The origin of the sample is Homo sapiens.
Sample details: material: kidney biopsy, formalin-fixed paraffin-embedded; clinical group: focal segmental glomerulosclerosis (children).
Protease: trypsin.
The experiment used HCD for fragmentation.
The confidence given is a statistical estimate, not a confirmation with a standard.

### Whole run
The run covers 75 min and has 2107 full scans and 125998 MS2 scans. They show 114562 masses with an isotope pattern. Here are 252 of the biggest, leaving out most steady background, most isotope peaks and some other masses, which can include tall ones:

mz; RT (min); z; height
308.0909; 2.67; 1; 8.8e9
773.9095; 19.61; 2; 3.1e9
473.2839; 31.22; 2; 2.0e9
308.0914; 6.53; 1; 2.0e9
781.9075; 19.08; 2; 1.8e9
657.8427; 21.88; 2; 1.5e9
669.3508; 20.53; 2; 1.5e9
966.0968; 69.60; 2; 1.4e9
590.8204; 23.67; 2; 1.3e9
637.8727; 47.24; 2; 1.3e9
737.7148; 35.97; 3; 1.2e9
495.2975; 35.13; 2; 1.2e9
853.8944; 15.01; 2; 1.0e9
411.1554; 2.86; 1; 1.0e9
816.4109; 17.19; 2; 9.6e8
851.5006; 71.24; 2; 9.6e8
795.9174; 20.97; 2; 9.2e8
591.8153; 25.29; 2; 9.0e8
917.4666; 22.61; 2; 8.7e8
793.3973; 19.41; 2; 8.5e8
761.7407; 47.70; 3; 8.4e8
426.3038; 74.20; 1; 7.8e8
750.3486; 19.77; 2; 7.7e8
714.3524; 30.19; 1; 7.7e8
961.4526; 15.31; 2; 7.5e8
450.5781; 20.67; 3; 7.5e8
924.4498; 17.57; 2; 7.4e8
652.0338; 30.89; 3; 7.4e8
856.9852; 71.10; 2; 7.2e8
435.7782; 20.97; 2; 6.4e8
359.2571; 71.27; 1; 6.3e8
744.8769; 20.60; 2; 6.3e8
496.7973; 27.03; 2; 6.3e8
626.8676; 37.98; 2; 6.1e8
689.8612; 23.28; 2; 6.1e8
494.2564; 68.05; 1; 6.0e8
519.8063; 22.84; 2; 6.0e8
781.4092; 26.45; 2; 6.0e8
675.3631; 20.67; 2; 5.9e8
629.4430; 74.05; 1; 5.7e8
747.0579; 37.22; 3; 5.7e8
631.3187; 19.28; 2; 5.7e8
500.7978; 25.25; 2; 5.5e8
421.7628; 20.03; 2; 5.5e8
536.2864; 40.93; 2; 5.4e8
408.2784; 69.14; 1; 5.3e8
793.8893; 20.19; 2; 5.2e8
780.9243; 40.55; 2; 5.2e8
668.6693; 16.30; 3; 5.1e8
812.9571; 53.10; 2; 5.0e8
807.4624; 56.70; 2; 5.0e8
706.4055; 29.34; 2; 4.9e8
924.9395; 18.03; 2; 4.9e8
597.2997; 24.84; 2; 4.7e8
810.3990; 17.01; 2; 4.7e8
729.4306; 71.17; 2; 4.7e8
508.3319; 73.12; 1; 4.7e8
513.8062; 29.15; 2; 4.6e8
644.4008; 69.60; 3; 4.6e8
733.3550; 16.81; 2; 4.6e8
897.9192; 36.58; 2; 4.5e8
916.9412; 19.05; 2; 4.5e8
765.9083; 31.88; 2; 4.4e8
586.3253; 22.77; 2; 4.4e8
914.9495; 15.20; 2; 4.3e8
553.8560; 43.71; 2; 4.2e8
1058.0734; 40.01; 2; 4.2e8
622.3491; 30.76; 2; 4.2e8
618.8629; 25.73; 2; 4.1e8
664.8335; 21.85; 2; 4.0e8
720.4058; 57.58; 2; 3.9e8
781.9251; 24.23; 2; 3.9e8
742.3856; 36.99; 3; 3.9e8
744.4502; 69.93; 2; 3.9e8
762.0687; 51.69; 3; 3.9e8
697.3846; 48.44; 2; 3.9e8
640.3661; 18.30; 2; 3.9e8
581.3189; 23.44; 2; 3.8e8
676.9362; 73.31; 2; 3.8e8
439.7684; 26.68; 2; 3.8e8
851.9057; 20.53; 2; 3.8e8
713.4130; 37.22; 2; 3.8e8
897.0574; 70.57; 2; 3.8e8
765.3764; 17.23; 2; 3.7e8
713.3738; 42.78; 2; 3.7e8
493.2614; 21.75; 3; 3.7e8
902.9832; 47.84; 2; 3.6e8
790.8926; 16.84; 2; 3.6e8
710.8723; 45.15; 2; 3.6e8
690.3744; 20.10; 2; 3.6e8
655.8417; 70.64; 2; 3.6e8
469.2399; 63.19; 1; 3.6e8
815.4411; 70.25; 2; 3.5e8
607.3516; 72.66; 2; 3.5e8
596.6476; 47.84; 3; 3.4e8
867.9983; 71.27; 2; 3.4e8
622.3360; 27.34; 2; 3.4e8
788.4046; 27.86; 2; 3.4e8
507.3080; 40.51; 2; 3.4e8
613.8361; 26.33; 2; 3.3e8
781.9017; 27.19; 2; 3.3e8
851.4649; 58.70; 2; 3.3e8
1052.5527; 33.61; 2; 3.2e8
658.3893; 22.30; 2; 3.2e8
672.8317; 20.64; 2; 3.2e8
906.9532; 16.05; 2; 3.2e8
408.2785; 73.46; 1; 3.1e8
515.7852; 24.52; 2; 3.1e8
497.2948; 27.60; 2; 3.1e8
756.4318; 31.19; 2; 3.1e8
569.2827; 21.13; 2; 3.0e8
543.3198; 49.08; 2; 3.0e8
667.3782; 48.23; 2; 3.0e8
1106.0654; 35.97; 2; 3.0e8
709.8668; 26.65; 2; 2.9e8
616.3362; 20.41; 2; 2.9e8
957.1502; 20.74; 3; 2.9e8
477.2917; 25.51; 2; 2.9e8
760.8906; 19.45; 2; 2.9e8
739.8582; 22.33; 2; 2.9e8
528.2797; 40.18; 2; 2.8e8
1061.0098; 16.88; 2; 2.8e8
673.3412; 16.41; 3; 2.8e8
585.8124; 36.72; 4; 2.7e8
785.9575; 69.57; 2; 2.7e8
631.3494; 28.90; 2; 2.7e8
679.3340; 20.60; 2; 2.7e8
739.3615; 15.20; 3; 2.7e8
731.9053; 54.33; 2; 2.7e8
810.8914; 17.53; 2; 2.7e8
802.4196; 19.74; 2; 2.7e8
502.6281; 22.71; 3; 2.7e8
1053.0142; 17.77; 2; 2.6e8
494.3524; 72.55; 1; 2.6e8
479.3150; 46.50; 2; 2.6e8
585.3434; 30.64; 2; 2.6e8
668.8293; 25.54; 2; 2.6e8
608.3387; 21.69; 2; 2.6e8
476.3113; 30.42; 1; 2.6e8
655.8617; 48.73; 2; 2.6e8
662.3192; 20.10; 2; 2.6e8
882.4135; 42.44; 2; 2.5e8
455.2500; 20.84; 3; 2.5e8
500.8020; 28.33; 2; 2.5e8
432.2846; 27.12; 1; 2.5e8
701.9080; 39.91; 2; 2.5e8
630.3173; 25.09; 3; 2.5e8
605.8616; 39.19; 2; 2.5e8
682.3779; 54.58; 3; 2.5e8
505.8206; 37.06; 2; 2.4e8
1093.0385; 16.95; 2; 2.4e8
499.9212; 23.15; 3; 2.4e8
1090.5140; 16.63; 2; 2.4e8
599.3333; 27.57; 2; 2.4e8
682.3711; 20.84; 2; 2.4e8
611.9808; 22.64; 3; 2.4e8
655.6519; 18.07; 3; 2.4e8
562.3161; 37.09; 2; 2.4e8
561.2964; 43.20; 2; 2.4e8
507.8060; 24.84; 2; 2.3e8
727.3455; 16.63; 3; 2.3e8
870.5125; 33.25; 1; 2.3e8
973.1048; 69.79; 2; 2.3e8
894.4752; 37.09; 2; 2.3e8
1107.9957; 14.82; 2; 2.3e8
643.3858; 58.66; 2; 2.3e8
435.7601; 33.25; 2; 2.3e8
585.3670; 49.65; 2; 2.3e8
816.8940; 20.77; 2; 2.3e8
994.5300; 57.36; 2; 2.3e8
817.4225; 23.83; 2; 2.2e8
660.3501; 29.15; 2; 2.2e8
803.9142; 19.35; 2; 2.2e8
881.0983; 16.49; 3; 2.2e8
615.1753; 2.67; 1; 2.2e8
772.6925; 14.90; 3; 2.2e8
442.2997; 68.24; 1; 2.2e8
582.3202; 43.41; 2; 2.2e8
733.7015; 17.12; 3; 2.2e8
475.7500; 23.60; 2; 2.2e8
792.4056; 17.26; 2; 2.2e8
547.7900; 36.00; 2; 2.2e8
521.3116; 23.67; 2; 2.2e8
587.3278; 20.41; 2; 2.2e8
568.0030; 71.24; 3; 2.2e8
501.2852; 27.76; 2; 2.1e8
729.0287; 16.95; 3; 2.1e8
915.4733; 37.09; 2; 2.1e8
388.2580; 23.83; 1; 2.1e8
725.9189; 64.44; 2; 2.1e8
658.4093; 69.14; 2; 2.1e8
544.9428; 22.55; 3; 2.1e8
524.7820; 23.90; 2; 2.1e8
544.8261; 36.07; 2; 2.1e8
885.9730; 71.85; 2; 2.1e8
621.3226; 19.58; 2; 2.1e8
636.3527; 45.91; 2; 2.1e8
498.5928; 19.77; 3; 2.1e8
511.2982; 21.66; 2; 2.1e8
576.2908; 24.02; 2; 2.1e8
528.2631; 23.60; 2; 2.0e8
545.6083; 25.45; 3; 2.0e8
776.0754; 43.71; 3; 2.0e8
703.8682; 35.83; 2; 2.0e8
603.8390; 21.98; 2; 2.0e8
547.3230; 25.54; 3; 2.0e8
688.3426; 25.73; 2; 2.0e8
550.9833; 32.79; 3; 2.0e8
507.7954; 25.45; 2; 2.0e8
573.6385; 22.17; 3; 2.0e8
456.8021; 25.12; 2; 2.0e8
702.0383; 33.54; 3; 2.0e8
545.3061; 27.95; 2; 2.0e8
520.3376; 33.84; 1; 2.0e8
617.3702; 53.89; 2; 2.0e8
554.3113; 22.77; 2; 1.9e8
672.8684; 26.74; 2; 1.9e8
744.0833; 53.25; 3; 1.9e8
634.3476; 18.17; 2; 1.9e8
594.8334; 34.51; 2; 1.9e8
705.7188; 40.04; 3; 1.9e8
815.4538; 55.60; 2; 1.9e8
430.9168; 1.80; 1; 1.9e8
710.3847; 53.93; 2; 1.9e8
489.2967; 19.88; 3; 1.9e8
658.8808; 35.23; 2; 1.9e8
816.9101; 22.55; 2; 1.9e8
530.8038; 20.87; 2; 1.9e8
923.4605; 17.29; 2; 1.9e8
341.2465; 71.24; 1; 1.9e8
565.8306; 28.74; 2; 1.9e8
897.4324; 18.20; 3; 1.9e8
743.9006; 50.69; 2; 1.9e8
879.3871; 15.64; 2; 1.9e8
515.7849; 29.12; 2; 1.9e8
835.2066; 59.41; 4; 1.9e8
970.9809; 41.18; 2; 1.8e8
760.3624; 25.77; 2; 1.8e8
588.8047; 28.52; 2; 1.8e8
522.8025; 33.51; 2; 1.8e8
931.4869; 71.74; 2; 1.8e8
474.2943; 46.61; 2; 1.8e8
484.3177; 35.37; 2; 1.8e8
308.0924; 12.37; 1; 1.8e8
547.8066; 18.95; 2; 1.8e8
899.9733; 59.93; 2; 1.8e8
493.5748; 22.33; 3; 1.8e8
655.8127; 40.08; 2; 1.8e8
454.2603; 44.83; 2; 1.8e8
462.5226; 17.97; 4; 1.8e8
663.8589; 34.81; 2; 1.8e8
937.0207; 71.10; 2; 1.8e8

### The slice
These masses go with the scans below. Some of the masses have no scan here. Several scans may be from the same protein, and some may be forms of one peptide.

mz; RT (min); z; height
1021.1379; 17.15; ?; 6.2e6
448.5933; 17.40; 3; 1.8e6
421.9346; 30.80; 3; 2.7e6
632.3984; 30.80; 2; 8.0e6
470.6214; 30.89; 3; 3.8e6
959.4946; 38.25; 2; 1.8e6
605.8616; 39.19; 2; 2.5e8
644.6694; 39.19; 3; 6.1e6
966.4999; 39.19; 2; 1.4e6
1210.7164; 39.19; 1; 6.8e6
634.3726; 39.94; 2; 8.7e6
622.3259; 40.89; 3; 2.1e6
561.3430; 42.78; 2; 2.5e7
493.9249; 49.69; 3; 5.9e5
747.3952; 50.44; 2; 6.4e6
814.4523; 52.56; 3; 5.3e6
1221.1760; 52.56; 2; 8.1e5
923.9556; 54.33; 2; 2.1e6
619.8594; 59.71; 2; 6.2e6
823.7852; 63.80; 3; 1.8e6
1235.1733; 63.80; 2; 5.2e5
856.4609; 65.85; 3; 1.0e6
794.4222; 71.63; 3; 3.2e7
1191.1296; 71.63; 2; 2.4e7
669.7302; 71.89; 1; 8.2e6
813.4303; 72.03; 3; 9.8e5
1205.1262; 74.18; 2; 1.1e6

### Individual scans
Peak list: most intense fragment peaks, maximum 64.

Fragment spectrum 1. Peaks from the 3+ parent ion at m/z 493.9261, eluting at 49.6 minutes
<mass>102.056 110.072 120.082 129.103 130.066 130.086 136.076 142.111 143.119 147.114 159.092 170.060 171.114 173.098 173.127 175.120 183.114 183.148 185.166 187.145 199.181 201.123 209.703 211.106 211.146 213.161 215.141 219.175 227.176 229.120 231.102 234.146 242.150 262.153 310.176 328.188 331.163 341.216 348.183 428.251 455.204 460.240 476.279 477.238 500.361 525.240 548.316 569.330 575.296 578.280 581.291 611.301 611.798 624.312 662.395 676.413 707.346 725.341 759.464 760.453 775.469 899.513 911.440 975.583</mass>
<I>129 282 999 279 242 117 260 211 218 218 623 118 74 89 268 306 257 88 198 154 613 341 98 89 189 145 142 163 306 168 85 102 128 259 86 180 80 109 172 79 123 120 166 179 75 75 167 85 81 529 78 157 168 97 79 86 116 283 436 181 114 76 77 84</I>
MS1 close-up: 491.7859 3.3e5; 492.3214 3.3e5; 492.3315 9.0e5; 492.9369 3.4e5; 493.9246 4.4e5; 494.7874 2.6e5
Rank 1: EVVLQWFTENSK, firm
Source protein: Aminopeptidase N (ANPEP, P15144)
Fragment matches: 102.056 -> a1 | 120.082 -> immonium F | 129.103 -> y1-18 | 130.086 -> y1-17 | 147.114 -> y1 | 159.092 -> immonium W | 201.123 -> a2 | 211.106 -> b2-18 | 229.120 -> b2 | 234.146 -> y2 | 310.176 -> b3-18 | 328.188 -> b3 | 331.163 -> y3-17 | 348.183 -> y3 | 477.238 -> y4 | 569.330 -> b5 | 575.296 -> LQWF internal | 578.280 -> y5 | 707.346 -> y6-18 | 725.341 -> y6 | 911.440 -> y7

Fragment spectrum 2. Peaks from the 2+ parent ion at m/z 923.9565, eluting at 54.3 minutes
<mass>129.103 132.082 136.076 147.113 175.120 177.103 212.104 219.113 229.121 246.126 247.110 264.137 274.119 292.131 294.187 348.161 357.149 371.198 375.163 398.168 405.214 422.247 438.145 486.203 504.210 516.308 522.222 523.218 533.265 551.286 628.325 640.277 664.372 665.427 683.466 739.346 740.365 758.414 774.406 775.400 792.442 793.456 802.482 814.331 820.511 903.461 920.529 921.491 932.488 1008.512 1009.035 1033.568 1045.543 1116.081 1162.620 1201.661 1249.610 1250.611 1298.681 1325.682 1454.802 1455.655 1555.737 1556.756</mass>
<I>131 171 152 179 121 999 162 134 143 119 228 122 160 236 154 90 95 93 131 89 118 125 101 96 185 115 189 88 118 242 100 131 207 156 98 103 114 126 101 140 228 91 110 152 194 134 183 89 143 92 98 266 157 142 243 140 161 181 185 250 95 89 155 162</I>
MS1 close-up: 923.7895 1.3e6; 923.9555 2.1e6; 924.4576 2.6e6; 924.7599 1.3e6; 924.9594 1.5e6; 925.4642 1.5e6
Rank 1: [+57.0215]-FSTEYELQQLEQFK, fair
Source protein: Aminopeptidase N (ANPEP, P15144), if the peptide is right
Fragment matches: 129.103 -> y1-18 | 136.076 -> immonium Y | 147.113 -> y1 | 177.103 -> a1 | 264.137 -> a2 | 274.119 -> b2-18 | 292.131 -> b2 | 294.187 -> y2 | 405.214 -> y3-17 | 422.247 -> y3 | 504.210 -> b4-18 | 522.222 -> b4 | 551.286 -> y4 | 664.372 -> y5 | 775.400 -> y6-17 | 814.331 -> b6 | 903.461 -> y7-17 | 1033.568 -> y8 | 1162.620 -> y9 | 1325.682 -> y10

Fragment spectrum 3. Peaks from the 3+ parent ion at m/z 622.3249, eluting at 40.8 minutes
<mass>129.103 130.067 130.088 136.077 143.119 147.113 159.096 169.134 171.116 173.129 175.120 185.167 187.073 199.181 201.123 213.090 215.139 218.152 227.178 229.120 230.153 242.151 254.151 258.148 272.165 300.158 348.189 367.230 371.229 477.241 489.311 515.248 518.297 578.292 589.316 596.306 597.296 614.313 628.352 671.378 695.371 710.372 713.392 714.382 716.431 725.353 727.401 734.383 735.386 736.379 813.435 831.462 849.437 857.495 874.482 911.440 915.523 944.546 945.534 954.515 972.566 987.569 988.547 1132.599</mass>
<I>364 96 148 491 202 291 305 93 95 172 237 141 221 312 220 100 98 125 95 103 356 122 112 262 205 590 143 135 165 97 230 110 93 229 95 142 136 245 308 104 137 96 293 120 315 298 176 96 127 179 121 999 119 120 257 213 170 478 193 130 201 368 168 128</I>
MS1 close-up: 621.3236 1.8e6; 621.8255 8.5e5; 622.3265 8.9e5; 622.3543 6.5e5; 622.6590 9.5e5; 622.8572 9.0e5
Against scan 1, this peptide measures about 385.20 Da heavier. Shared peaks include scan 1's y1, y3, y6 and y7. Shifted by that mass: scan 1's b2 to 614.313 (b5 here), b3 to 713.392 (b6 here), b5 to 954.515 (b8 here).
Rank 1: ENK[+14.0157]EVVLQWFTENSK, tentative; E[+14.0157]NKEVVLQWFTENSK, speculative; ENKE[+14.0157]VVLQWFTENSK, speculative
Source protein: Aminopeptidase N (ANPEP, P15144)
Fragment matches (best match): 129.103 -> y1-18 | 130.088 -> y1-17 | 147.113 -> y1 | 348.189 -> y3 | 515.248 -> b4 | 596.306 -> b5-18 | 597.296 -> b5-17 | 614.313 -> b5 | 695.371 -> b6-18 | 713.392 -> b6 | 725.353 -> y6 | 911.440 -> y7 | 954.515 -> b8

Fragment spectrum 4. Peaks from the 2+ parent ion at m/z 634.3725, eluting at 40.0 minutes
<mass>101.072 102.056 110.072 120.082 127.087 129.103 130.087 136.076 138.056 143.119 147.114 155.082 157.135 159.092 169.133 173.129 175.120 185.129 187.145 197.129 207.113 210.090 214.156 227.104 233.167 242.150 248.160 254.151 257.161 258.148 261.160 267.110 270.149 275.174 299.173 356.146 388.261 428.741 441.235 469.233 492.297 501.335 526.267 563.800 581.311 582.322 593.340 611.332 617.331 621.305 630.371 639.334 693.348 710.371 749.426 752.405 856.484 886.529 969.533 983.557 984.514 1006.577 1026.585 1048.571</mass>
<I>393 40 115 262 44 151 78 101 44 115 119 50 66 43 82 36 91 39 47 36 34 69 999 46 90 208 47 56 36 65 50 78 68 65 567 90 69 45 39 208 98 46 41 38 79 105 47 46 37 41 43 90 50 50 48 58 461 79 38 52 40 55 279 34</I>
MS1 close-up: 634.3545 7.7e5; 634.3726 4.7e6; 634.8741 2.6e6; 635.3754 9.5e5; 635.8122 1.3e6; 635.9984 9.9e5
Rank 1: [+57.0215]-AIGLPEELIQK, fair
Source protein: Fatty acid-binding protein, liver (FABP1, P07148), if the peptide is right
Fragment matches: 101.072 -> a1 | 102.056 -> immonium E | 129.103 -> y1-18 | 130.087 -> y1-17 | 147.114 -> y1 | 214.156 -> a2 | 227.104 -> PE internal | 242.150 -> b2 | 257.161 -> y2-18 | 258.148 -> y2-17 | 275.174 -> y2 | 299.173 -> b3 | 356.146 -> PEE internal | 388.261 -> y3 | 428.741 -> y7^2+ | 469.233 -> LPEE internal | 501.335 -> y4 | 630.371 -> y5 | 710.371 -> PEELIQ internal | 856.484 -> y7 | 1026.585 -> y9

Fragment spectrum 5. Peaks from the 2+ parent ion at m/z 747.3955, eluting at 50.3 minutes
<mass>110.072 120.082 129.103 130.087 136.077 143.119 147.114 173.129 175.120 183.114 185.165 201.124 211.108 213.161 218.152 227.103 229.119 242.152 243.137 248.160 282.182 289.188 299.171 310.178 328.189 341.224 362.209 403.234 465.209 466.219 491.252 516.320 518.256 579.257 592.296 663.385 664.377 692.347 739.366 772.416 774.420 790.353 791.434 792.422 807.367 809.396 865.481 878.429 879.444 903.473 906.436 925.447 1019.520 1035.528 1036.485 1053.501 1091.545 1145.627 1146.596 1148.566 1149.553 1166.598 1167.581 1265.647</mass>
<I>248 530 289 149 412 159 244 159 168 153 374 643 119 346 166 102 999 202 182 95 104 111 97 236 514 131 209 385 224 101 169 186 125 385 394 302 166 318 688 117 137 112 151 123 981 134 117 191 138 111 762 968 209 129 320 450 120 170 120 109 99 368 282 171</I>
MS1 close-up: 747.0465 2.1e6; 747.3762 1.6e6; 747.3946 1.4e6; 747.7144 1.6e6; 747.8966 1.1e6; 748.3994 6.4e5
Rank 1: EVVLQWFTE[+14.0157]NSK, speculative; EVVLQWFTENSK[+14.0157], speculative
Source protein: Aminopeptidase N (ANPEP, P15144), if the peptide is right
Fragment matches (best match): 120.082 -> immonium F | 129.103 -> y1-18 | 130.087 -> y1-17 | 147.114 -> y1 | 185.165 -> VL-28 internal | 201.124 -> a2 | 211.108 -> b2-18 | 213.161 -> VL internal | 229.119 -> b2 | 242.152 -> LQ internal | 310.178 -> b3-18 | 328.189 -> b3 | 491.252 -> y4 | 518.256 -> y8-18^2+ | 592.296 -> y5 | 739.366 -> y6 | 925.447 -> y7 | 1036.485 -> y8-17 | 1053.501 -> y8 | 1146.596 -> b9 | 1149.553 -> y9-17 | 1166.598 -> y9

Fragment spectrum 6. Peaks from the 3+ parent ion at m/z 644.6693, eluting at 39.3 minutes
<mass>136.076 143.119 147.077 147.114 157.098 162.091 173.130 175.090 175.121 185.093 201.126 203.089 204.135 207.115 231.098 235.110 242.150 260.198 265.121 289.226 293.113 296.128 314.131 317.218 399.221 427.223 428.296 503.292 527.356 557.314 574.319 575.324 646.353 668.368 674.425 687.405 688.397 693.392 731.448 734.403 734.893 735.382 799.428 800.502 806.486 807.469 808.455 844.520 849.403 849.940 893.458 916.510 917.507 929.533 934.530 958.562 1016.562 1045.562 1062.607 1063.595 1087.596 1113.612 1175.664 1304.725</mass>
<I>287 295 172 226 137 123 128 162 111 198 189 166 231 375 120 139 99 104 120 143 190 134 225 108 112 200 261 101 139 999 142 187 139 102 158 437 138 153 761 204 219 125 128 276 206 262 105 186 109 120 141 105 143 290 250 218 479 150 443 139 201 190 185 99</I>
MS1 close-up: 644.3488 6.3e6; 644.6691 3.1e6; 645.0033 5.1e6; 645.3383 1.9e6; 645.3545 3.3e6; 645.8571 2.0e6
Rank 1: FSTEYELQQLEQFK[+14.0157]K, good; FSTEYELQQLEQFKK[+14.0157], speculative
Source protein: Aminopeptidase N (ANPEP, P15144)
Fragment matches (best match): 136.076 -> immonium Y | 147.114 -> y1 | 207.115 -> a2 | 235.110 -> b2 | 289.226 -> y2 | 693.392 -> y5 | 734.403 -> y11^2+ | 806.486 -> y6 | 893.458 -> b14^2+ | 917.507 -> y7-17 | 934.530 -> y7 | 1045.562 -> y8-17 | 1062.607 -> y8 | 1304.725 -> y10

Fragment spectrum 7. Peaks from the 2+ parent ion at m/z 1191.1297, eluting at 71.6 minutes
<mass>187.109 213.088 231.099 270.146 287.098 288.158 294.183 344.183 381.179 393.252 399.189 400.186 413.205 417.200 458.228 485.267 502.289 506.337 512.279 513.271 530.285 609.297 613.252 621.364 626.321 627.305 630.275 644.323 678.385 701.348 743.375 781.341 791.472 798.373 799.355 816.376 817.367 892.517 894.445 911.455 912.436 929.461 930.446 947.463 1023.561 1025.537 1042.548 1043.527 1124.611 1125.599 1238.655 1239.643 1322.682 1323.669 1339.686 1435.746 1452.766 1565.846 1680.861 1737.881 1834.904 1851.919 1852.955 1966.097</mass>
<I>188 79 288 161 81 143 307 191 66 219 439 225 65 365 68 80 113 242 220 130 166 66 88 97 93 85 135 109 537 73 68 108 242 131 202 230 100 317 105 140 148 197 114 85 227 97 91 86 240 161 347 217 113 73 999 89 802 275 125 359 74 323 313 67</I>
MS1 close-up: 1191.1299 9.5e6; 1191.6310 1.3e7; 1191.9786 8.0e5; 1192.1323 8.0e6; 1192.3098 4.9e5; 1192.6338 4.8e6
Rank 1: SVTELNGDIITNTMTLGDIVFK, firm
Source protein: Fatty acid-binding protein, liver (FABP1, P07148) (or a close relative)
Fragment matches: 187.109 -> b2 | 213.088 -> TE-18 internal | 231.099 -> TE internal | 270.146 -> b3-18 | 287.098 -> NGD internal | 288.158 -> b3 | 294.183 -> y2 | 344.183 -> TEL internal | 393.252 -> y3 | 399.189 -> b4-18 | 400.186 -> LNGD internal | 417.200 -> b4 | 458.228 -> TELN internal | 502.289 -> a5 | 506.337 -> y4 | 512.279 -> b5-18 | 530.285 -> b5 | 621.364 -> y5 | 626.321 -> b6-18 | 627.305 -> b6-17 | 644.323 -> b6 | 678.385 -> y6 | 701.348 -> b7 | 791.472 -> y7 | 798.373 -> b8-18 | 799.355 -> b8-17 | 816.376 -> b8 | 892.517 -> y8 | 911.455 -> b9-18 | 912.436 -> b9-17 | 929.461 -> b9 | 1023.561 -> y9 | 1042.548 -> b10 | 1124.611 -> y10 | 1125.599 -> b11-18 | 1238.655 -> y11 | 1239.643 -> b12-18 | 1322.682 -> y12-17 | 1339.686 -> y12 | 1435.746 -> y13-17 | 1452.766 -> y13

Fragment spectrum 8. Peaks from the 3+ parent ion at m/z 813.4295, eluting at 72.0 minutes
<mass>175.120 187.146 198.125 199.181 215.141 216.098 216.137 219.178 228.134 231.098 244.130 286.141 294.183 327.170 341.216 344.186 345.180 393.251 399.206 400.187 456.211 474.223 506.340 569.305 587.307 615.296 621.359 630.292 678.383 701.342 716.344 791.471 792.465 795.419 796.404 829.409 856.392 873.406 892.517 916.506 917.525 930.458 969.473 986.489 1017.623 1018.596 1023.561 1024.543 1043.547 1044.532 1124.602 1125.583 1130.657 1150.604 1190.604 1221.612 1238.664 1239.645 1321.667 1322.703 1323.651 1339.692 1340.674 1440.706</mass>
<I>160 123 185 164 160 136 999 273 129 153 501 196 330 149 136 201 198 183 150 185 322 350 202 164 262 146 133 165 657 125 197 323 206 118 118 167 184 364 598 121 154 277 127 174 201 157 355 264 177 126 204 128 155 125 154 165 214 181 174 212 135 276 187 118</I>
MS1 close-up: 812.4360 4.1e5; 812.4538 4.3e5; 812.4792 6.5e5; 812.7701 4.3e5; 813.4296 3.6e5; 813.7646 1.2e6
Compared with scan 7, the neutral mass is about 57.02 Da heavier. The peaks in common include that scan's y5, y6, y7, y8, y9, y10, y11 and y12. Moved by the same mass: scan 7's b2 to 244.130, b3 to 345.180, b4 to 474.223, b5 to 587.307, b6 to 701.342.
Rank 1: [+57.0215]-SVTELNGDIITNTMTLGDIVFK, fair
Source protein: Fatty acid-binding protein, liver (FABP1, P07148) (or a close relative), if the peptide is right
Fragment matches: 187.146 -> IT-28 internal | 215.141 -> IT internal | 216.098 -> TN internal | 216.137 -> a2 | 228.134 -> LN internal | 231.098 -> TE internal | 244.130 -> b2 | 286.141 -> GDI internal | 294.183 -> y2 | 327.170 -> b3-18 | 344.186 -> TEL internal | 345.180 -> b3 | 393.251 -> y3 | 400.187 -> LNGD internal | 456.211 -> b4-18 | 474.223 -> b4 | 506.340 -> y4 | 569.305 -> b5-18 | 587.307 -> b5 | 621.359 -> y5 | 678.383 -> y6 | 701.342 -> b6 | 791.471 -> y7 | 873.406 -> b8 | 892.517 -> y8 | 969.473 -> b9-17 | 986.489 -> b9 | 1023.561 -> y9 | 1124.602 -> y10 | 1221.612 -> y11-17 | 1238.664 -> y11 | 1321.667 -> y12-18 | 1339.692 -> y12

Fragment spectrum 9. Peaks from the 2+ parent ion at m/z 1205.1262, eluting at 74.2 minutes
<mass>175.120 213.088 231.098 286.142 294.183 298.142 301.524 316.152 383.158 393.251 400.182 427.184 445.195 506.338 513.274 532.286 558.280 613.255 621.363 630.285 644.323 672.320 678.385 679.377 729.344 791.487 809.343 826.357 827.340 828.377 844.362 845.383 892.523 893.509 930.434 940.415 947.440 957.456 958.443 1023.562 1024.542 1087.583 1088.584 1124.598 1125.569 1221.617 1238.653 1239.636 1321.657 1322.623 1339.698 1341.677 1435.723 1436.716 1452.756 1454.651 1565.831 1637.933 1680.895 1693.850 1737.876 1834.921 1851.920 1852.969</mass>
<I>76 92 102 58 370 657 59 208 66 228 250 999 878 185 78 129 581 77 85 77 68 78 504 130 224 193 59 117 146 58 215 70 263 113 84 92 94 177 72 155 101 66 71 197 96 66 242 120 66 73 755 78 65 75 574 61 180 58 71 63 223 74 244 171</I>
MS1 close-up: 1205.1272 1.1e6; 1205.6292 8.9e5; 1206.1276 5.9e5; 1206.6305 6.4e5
Relative to scan 7, this peptide measures about 27.99 Da heavier. Recurring here: that scan's y4, y5, y6, y8, y9, y10, y11 and y12. Moved by the same mass: that scan's b3 to 316.152, b4 to 445.195, b5 to 558.280, b6 to 672.320, b7 to 729.344.
Rank 1: [+27.9949]-SVTELNGDIITNTMTLGDIVFK, good
Source protein: Fatty acid-binding protein, liver (FABP1, P07148) (or a close relative)
Fragment matches: 213.088 -> TE-18 internal | 231.098 -> TE internal | 286.142 -> GDI internal | 294.183 -> y2 | 298.142 -> b3-18 | 316.152 -> b3 | 393.251 -> y3 | 400.182 -> LNGD internal | 427.184 -> b4-18 | 445.195 -> b4 | 506.338 -> y4 | 558.280 -> b5 | 621.363 -> y5 | 672.320 -> b6 | 678.385 -> y6 | 729.344 -> b7 | 826.357 -> b8-18 | 827.340 -> b8-17 | 844.362 -> b8 | 892.523 -> y8 | 957.456 -> b9 | 1023.562 -> y9 | 1124.598 -> y10 | 1221.617 -> y11-17 | 1238.653 -> y11 | 1339.698 -> y12 | 1680.895 -> y15 | 1834.921 -> y17-17

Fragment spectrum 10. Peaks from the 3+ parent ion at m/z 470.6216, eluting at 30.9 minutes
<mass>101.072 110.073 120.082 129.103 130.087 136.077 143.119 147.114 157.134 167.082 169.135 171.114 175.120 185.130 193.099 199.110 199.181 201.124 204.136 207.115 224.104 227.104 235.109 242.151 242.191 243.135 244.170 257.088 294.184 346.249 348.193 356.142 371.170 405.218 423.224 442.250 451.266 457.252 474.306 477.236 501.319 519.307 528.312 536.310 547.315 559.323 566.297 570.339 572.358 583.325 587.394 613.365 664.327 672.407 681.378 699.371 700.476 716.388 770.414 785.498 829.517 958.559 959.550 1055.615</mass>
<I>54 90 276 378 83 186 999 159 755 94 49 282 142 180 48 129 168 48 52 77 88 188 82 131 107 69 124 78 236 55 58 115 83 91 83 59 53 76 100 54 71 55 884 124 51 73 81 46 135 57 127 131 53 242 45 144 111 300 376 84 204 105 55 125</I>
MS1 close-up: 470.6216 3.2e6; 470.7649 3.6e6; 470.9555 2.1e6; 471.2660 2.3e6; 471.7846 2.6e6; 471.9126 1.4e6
Rank 1: AIGLPEELIQK[+14.0157]GK, good
Source protein: Fatty acid-binding protein, liver (FABP1, P07148)
Fragment matches: 101.072 -> immonium Q | 129.103 -> y1-18 | 130.087 -> y1-17 | 147.114 -> y1 | 157.134 -> a2 | 185.130 -> b2 | 204.136 -> y2 | 242.151 -> b3 | 346.249 -> y3 | 474.306 -> y4 | 519.307 -> y9-18^2+ | 528.312 -> y9^2+ | 587.394 -> y5 | 613.365 -> y11^2+ | 700.476 -> y6 | 829.517 -> y7 | 958.559 -> y8 | 1055.615 -> y9

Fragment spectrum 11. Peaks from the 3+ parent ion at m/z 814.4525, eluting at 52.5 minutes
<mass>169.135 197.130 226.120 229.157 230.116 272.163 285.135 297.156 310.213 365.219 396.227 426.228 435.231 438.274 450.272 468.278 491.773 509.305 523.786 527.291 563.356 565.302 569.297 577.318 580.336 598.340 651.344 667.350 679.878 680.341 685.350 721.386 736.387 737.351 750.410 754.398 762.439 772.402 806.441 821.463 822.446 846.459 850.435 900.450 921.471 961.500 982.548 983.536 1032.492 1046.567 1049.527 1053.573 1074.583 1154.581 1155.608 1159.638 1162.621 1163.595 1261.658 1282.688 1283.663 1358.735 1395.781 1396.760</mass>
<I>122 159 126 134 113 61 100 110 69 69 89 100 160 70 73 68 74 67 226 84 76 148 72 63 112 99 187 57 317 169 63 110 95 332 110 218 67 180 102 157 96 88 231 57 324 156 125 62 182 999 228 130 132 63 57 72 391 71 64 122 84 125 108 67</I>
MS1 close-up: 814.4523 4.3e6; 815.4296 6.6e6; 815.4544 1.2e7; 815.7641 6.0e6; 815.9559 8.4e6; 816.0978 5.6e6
Rank 1: HFVTISSPLATQIPQAVGAAYAAK, good
Source protein: 2-oxoisovalerate dehydrogenase subunit alpha, mitochondrial (BCKDHA, P12694)
Fragment matches: 226.120 -> PQ internal | 230.116 -> TQ internal | 272.163 -> y3-17 | 285.135 -> b2 | 297.156 -> PQA internal | 396.227 -> PQAV internal | 426.228 -> b8-18^2+ | 435.231 -> b8^2+ | 491.773 -> b9^2+ | 523.786 -> y11^2+ | 527.291 -> b10^2+ | 580.336 -> y12^2+ | 598.340 -> b5 | 651.344 -> y7 | 667.350 -> b6-18 | 721.386 -> y15-18^2+ | 750.410 -> y8 | 754.398 -> b7-18 | 772.402 -> b7 | 821.463 -> y9 | 846.459 -> b16^2+ | 982.548 -> b9 | 1046.567 -> y11 | 1053.573 -> b10 | 1159.638 -> y12 | 1282.688 -> b12 | 1395.781 -> b13

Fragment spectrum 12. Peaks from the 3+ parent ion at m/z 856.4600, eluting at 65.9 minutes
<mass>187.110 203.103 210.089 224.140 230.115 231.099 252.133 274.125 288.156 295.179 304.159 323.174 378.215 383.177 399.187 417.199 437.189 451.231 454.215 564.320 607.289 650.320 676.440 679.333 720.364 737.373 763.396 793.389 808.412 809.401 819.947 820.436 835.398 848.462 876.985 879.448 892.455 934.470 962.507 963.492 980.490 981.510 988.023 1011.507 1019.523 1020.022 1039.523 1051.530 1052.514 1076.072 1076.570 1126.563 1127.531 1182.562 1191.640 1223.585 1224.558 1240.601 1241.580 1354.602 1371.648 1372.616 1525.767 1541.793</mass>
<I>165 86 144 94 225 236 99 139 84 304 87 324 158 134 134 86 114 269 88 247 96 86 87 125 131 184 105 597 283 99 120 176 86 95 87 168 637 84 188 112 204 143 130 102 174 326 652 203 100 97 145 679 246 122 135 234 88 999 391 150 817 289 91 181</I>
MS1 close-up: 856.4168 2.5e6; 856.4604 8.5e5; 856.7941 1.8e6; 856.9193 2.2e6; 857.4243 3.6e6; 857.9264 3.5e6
Rank 1: SVTELNGDIITNTM[+15.9949]TLGDIVFK[+14.0157]R, speculative
Source protein: Fatty acid-binding protein, liver (FABP1, P07148) (or a close relative), if the peptide is right
Fragment matches: 187.110 -> b2 | 224.140 -> y3-17^2+ | 288.156 -> b3 | 399.187 -> b4-18 | 417.199 -> b4 | 676.440 -> y5 | 763.396 -> y13^2+ | 819.947 -> y14^2+ | 962.507 -> y17^2+ | 1019.523 -> y18^2+ | 1020.022 -> y18^2+ isotope | 1076.072 -> y19^2+ | 1076.570 -> y19^2+ isotope | 1126.563 -> b11-17 | 1191.640 -> y10-18 | 1240.601 -> b12-17 | 1525.767 -> y13

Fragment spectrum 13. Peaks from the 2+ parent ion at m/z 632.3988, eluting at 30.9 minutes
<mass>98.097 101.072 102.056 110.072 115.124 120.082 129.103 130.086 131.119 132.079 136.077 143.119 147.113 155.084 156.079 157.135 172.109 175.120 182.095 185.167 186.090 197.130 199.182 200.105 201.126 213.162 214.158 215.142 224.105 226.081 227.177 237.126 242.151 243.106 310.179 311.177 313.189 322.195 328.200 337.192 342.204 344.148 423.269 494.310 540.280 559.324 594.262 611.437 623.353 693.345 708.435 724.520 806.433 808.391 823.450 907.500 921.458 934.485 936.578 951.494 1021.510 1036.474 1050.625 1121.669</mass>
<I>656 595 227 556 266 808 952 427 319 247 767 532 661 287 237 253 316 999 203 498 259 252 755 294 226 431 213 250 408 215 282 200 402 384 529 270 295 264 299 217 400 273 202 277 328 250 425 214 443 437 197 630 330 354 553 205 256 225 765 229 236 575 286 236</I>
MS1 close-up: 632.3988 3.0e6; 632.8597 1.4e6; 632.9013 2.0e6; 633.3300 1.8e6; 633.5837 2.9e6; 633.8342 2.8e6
Rank 1: K[+14.0157]ANPDLPILIR, good
Source protein: NADH dehydrogenase [ubiquinone] 1 alpha subcomplex subunit 2 (NDUFA2, O43678)
Fragment matches: 115.124 -> a1 | 175.120 -> y1 | 197.130 -> b2-17 | 214.158 -> b2 | 311.177 -> b3-17 | 328.200 -> b3 | 540.280 -> b5 | 724.520 -> y6 | 936.578 -> y8 | 1050.625 -> y9 | 1121.669 -> y10

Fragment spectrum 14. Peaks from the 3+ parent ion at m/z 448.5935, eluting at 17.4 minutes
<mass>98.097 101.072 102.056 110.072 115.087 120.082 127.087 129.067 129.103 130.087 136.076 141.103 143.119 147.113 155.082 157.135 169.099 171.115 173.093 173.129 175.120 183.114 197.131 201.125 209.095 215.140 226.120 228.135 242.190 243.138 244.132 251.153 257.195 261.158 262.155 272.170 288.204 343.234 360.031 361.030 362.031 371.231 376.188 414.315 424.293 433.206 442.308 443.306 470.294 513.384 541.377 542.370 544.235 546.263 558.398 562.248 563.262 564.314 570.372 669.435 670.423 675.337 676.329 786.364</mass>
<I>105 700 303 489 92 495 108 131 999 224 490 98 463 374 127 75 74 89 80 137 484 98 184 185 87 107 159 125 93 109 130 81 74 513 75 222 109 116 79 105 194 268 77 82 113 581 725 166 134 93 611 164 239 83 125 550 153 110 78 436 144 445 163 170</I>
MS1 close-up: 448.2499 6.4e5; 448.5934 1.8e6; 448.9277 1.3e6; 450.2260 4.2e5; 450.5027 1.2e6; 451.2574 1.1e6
Rank 1: VK[+14.0157]TVVQLEGDNK, good
Source protein: Fatty acid-binding protein, liver (FABP1, P07148) (or a close relative)
Fragment matches: 101.072 -> immonium Q | 102.056 -> immonium E | 129.103 -> y1-18 | 130.087 -> y1-17 | 147.113 -> y1 | 242.190 -> b2 | 244.132 -> y2-17 | 261.158 -> y2 | 343.234 -> b3 | 376.188 -> y3 | 424.293 -> b4-18 | 433.206 -> y4 | 442.308 -> b4 | 513.384 -> a5 | 541.377 -> b5 | 544.235 -> y5-18 | 562.248 -> y5 | 669.435 -> b6 | 675.337 -> y6 | 786.364 -> y7-17

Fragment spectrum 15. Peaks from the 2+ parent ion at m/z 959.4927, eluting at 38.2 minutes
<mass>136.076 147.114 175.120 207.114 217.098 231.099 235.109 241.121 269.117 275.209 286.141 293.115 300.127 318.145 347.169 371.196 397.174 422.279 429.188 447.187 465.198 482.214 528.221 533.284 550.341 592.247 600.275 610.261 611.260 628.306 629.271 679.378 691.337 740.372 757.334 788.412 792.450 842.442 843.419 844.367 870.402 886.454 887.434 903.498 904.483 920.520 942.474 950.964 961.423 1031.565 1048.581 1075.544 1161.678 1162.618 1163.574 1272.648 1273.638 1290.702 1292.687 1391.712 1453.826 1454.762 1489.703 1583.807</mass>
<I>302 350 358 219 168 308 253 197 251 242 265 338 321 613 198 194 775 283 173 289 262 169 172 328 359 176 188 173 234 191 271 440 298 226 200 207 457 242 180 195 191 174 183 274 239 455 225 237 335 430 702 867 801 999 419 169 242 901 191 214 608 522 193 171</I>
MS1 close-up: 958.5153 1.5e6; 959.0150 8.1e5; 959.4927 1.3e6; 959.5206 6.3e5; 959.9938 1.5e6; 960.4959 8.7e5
Compared with scan 6, the neutral mass is about 14.02 Da lighter. The peaks in common include that scan's b2 and y1. Shifted by that mass: scan 6's y2 to 275.209, y5 to 679.378, y7 to 920.520, y8 to 1048.581, y10 to 1290.702.
Rank 1: FSTEYELQQLEQFKK, firm
Source protein: Aminopeptidase N (ANPEP, P15144)
Fragment matches: 136.076 -> immonium Y | 147.114 -> y1 | 207.114 -> a2 | 217.098 -> b2-18 | 231.099 -> TE internal | 235.109 -> b2 | 275.209 -> y2 | 293.115 -> EY internal | 318.145 -> b3-18 | 371.196 -> ELQ internal | 422.279 -> y3 | 447.187 -> b4-18 | 465.198 -> b4 | 550.341 -> y4 | 610.261 -> b5-18 | 679.378 -> y5 | 792.450 -> y6 | 842.442 -> y13^2+ | 870.402 -> b7 | 903.498 -> y7-17 | 920.520 -> y7 | 950.964 -> precursor-17^2+ | 1031.565 -> y8-17 | 1048.581 -> y8 | 1161.678 -> y9 | 1290.702 -> y10

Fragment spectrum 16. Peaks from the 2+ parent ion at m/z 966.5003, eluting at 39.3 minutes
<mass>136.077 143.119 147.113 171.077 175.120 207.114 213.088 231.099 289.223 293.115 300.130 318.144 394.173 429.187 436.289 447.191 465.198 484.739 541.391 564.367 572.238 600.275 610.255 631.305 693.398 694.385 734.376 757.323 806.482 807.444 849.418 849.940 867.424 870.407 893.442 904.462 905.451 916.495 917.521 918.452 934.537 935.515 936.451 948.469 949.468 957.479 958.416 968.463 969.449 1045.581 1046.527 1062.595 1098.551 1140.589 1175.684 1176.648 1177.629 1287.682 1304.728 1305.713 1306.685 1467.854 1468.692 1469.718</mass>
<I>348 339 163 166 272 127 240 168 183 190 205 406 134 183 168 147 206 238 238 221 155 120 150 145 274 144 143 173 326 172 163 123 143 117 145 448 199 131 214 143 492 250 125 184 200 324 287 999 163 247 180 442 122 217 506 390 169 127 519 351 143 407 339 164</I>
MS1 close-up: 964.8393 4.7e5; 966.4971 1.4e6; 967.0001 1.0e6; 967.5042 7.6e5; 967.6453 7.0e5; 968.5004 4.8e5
The same neutral mass as scan 6, in a different charge state and at about the same time. Shared peaks include scan 6's b14^2+, y1, y2, y5, y6, y7, y8 and y10.
Rank 1: FSTEYELQQLEQFK[+14.0157]K, good
Source protein: Aminopeptidase N (ANPEP, P15144)
Fragment matches: 136.077 -> immonium Y | 147.113 -> y1 | 207.114 -> a2 | 289.223 -> y2 | 318.144 -> b3-18 | 436.289 -> y3 | 447.191 -> b4-18 | 465.198 -> b4 | 610.255 -> b5-18 | 693.398 -> y5 | 806.482 -> y6 | 893.442 -> b14^2+ | 917.521 -> y7-17 | 934.537 -> y7 | 957.479 -> precursor-18^2+ | 1045.581 -> y8-17 | 1062.595 -> y8 | 1175.684 -> y9 | 1287.682 -> y10-17 | 1304.728 -> y10

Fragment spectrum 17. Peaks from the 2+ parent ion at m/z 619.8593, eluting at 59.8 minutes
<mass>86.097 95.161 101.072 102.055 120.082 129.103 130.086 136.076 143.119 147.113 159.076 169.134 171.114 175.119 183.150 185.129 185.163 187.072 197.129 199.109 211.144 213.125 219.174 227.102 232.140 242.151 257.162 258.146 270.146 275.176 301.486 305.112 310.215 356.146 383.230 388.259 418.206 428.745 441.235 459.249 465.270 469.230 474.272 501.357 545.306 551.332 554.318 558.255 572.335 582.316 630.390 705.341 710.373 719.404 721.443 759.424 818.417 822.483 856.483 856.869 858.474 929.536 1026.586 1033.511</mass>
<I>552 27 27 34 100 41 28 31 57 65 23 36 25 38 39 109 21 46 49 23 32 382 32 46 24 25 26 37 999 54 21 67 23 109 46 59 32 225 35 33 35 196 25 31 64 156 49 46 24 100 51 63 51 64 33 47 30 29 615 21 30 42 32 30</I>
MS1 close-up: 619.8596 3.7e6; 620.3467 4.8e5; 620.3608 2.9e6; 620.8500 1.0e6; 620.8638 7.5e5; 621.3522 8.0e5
Rank 1: [+27.9949]-AIGLPEELIQK, good
Source protein: Fatty acid-binding protein, liver (FABP1, P07148)
Fragment matches: 86.097 -> immonium L/I | 101.072 -> immonium Q | 102.055 -> immonium E | 129.103 -> y1-18 | 130.086 -> y1-17 | 143.119 -> IG-28 internal | 147.113 -> y1 | 171.114 -> IG internal | 183.150 -> LP-28 internal | 185.129 -> a2 | 199.109 -> PE-28 internal | 211.144 -> LP internal | 213.125 -> b2 | 227.102 -> PE internal | 242.151 -> a3 | 257.162 -> y2-18 | 258.146 -> y2-17 | 270.146 -> b3 | 275.176 -> y2 | 356.146 -> PEE internal | 383.230 -> b4 | 388.259 -> y3 | 428.745 -> y7^2+ | 469.230 -> LPEE internal | 582.316 -> PEELI internal | 630.390 -> y5 | 710.373 -> PEELIQ internal | 759.424 -> y6 | 856.483 -> y7 | 1026.586 -> y9

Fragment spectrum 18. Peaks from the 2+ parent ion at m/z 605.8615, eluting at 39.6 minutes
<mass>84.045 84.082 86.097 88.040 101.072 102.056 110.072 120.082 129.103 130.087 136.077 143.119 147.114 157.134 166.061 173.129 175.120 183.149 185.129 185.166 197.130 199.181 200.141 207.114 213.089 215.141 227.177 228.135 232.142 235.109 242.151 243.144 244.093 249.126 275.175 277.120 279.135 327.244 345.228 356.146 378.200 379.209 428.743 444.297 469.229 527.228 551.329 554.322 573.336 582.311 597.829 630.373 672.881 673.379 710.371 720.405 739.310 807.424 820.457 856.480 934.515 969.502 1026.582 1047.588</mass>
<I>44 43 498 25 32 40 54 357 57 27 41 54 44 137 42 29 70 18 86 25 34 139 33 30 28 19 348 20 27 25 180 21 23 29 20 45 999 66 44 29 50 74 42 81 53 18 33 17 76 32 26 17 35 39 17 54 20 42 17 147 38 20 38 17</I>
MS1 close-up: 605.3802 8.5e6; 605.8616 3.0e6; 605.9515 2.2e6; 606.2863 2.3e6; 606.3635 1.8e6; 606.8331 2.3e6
Compared with scan 17, the neutral mass is about 28.00 Da lighter. The peaks in common include that scan's y1, y2, y7, y7^2+ and y9. Shifted by that mass: that scan's b2 to 185.129, b3 to 242.151.
Rank 1: AIGLPEELIQK, firm
Source protein: Fatty acid-binding protein, liver (FABP1, P07148)
Fragment matches: 84.045 -> immonium E-18 | 84.082 -> immonium K-17 | 86.097 -> immonium L/I | 101.072 -> immonium Q | 102.056 -> immonium E | 129.103 -> y1-18 | 130.087 -> y1-17 | 147.114 -> y1 | 157.134 -> a2 | 185.129 -> b2 | 242.151 -> b3 | 275.175 -> y2 | 356.146 -> PEE internal | 428.743 -> y7^2+ | 469.229 -> LPEE internal | 582.311 -> PEELI internal | 630.373 -> y5 | 710.371 -> b7 | 856.480 -> y7 | 1026.582 -> y9 | 1047.588 -> b10-17

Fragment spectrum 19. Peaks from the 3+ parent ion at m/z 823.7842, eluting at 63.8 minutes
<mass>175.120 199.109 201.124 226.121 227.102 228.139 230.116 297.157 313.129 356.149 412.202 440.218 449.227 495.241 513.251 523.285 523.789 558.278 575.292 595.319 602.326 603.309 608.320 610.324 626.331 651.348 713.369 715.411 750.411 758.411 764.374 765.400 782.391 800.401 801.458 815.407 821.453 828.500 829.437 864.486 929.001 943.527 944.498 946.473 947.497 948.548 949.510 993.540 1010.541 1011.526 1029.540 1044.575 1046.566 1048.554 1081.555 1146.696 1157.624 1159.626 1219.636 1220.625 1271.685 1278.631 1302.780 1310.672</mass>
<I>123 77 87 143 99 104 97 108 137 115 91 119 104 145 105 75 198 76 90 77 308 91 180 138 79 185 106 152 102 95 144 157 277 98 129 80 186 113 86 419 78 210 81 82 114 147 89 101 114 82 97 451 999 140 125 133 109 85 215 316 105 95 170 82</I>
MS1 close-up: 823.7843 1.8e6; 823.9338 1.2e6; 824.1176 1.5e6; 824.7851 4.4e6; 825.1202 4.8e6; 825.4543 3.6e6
Against scan 11, the neutral mass is about 28.00 Da heavier. Recurring here: that scan's y7, y8, y9, y11, y11^2+ and y12. Moved by the same mass, divided by the ion's charge: scan 11's b2 to 313.129, b5 to 626.331, b7 to 800.401, b8^2+ to 449.227, b9 to 1010.541.
Rank 1: [+27.9949]-HFVTISSPLATQIPQAVGAAYAAK, good
Source protein: 2-oxoisovalerate dehydrogenase subunit alpha, mitochondrial (BCKDHA, P12694)
Fragment matches: 201.124 -> y2-17 | 226.121 -> PQ internal | 230.116 -> TQ internal | 297.157 -> PQA internal | 313.129 -> b2 | 412.202 -> b3 | 440.218 -> b8-18^2+ | 449.227 -> b8^2+ | 495.241 -> b4-18 | 513.251 -> b4 | 523.285 -> y5 | 523.789 -> y11^2+ | 608.320 -> b5-18 | 626.331 -> b5 | 651.348 -> y7 | 713.369 -> b6 | 750.411 -> y8 | 782.391 -> b7-18 | 800.401 -> b7 | 821.453 -> y9 | 949.510 -> y10 | 1010.541 -> b9 | 1029.540 -> y11-17 | 1046.566 -> y11 | 1081.555 -> b10 | 1159.626 -> y12 | 1310.672 -> b12

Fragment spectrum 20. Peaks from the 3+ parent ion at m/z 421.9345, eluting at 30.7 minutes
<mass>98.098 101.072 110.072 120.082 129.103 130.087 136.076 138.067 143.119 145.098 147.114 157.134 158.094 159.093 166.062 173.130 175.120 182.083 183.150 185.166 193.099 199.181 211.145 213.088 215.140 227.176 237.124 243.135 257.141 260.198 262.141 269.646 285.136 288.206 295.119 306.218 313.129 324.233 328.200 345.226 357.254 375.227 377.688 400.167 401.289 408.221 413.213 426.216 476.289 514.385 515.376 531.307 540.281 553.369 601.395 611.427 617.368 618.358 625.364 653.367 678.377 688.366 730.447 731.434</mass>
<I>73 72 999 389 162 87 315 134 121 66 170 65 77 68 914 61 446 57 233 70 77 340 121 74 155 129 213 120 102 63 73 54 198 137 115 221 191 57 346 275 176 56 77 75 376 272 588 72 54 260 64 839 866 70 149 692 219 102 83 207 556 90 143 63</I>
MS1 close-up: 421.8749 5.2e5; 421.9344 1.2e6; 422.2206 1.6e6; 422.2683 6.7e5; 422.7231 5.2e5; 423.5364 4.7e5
The same neutral mass as scan 13, at another charge and at about the same time. The peaks in common include that scan's b3, b5 and y1.
Rank 1: K[+14.0157]ANPDLPILIR, good
Source protein: NADH dehydrogenase [ubiquinone] 1 alpha subcomplex subunit 2 (NDUFA2, O43678)
Fragment matches: 158.094 -> y1-17 | 175.120 -> y1 | 288.206 -> y2 | 306.218 -> y5^2+ | 328.200 -> b3 | 401.289 -> y3 | 540.281 -> b5 | 611.427 -> y5 | 653.367 -> b6

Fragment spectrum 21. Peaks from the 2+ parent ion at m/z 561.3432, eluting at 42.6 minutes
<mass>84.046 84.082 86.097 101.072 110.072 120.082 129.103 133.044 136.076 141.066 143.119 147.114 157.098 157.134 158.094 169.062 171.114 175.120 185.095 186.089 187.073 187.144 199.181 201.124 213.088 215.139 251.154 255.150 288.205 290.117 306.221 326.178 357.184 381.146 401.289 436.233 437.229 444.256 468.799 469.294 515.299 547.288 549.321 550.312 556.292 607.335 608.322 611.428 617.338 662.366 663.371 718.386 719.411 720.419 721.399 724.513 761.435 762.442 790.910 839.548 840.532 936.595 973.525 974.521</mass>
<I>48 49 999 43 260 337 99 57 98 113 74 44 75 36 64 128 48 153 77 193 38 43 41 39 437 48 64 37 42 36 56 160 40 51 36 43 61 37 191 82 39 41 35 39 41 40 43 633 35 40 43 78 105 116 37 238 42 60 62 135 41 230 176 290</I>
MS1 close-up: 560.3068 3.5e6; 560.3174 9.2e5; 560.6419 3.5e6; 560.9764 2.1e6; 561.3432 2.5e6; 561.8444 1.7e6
Against scan 20, this peptide measures about 142.11 Da lighter. The peaks in common include that scan's y1, y2, y3, y5 and y5^2+. Shifted by that mass: that scan's b3 to 186.089 (b2 here).
Rank 1: ANPDLPILIR, firm
Source protein: NADH dehydrogenase [ubiquinone] 1 alpha subcomplex subunit 2 (NDUFA2, O43678)
Fragment matches: 86.097 -> immonium L/I | 158.094 -> a2 | 169.062 -> b2-17 | 175.120 -> y1 | 185.095 -> PD-28 internal | 186.089 -> b2 | 213.088 -> PD internal | 255.150 -> a3 | 288.205 -> y2 | 306.221 -> y5^2+ | 381.146 -> b4-17 | 401.289 -> y3 | 468.799 -> y8^2+ | 611.428 -> y5 | 721.399 -> b7 | 724.513 -> y6 | 839.548 -> y7 | 936.595 -> y8
Probable second peptide in the scan: VGLADLHPDVFATAPR, charge 3, m/z 560.31; its peaks: 157.098 -> b2 | 444.256 -> y4 | 515.299 -> y5 | 662.366 -> y6 | 761.435 -> y7

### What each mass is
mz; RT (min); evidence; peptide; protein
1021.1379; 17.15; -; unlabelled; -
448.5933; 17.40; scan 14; VK[+14.0157]TVVQLEGDNK; FABP1 (or a close relative)
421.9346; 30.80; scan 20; K[+14.0157]ANPDLPILIR; NDUFA2
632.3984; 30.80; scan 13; K[+14.0157]ANPDLPILIR; NDUFA2
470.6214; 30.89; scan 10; AIGLPEELIQK[+14.0157]GK; FABP1
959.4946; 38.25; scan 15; FSTEYELQQLEQFKK; ANPEP
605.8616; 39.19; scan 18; AIGLPEELIQK; FABP1
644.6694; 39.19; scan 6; FSTEYELQQLEQFK[+14.0157]K (site uncertain); ANPEP
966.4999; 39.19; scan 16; FSTEYELQQLEQFK[+14.0157]K; ANPEP
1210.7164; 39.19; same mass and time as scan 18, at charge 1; AIGLPEELIQK; FABP1
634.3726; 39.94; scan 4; [+57.0215]-AIGLPEELIQK (uncertain); FABP1, if the peptide is right
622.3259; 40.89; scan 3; ENK[+14.0157]EVVLQWFTENSK (site uncertain); ANPEP
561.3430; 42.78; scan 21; ANPDLPILIR; NDUFA2
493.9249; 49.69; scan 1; EVVLQWFTENSK; ANPEP
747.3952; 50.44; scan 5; EVVLQWFTE[+14.0157]NSK (only a guess); ANPEP, if the peptide is right
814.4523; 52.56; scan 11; HFVTISSPLATQIPQAVGAAYAAK; BCKDHA
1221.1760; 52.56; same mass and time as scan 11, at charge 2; HFVTISSPLATQIPQAVGAAYAAK; BCKDHA
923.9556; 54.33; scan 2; [+57.0215]-FSTEYELQQLEQFK (uncertain); ANPEP, if the peptide is right
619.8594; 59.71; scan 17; [+27.9949]-AIGLPEELIQK; FABP1
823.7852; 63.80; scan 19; [+27.9949]-HFVTISSPLATQIPQAVGAAYAAK; BCKDHA
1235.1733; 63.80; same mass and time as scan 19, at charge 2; [+27.9949]-HFVTISSPLATQIPQAVGAAYAAK; BCKDHA
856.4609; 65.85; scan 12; SVTELNGDIITNTM[+15.9949]TLGDIVFK[+14.0157]R (only a guess); FABP1 (or a close relative), if the peptide is right
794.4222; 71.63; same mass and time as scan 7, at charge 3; SVTELNGDIITNTMTLGDIVFK; FABP1 (or a close relative)
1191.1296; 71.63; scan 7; SVTELNGDIITNTMTLGDIVFK; FABP1 (or a close relative)
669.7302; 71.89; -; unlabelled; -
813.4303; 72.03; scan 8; [+57.0215]-SVTELNGDIITNTMTLGDIVFK (uncertain); FABP1 (or a close relative), if the peptide is right
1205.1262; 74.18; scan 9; [+27.9949]-SVTELNGDIITNTMTLGDIVFK; FABP1 (or a close relative)

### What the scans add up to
- Scans 1, 3, 6, 15 and 16: 3 peptides of Aminopeptidase N (ANPEP, P15144). These scans cover residues 909-923 and 953-967 of its 967 residues. Scans 2 and 5 may belong here too.
- Scans 7, 9, 10, 14, 17 and 18: 4 peptides of Fatty acid-binding protein, liver (FABP1, P07148). These scans cover residues 21-33, 79-90 and 100-121 of its 127 residues. 2 of the peptides could also come from a close relative. Scans 4, 8 and 12 may belong here too.
- Scans 13, 20 and 21: 2 peptides of NADH dehydrogenase [ubiquinone] 1 alpha subcomplex subunit 2 (NDUFA2, O43678). These scans cover residues 46-56 of its 99 residues.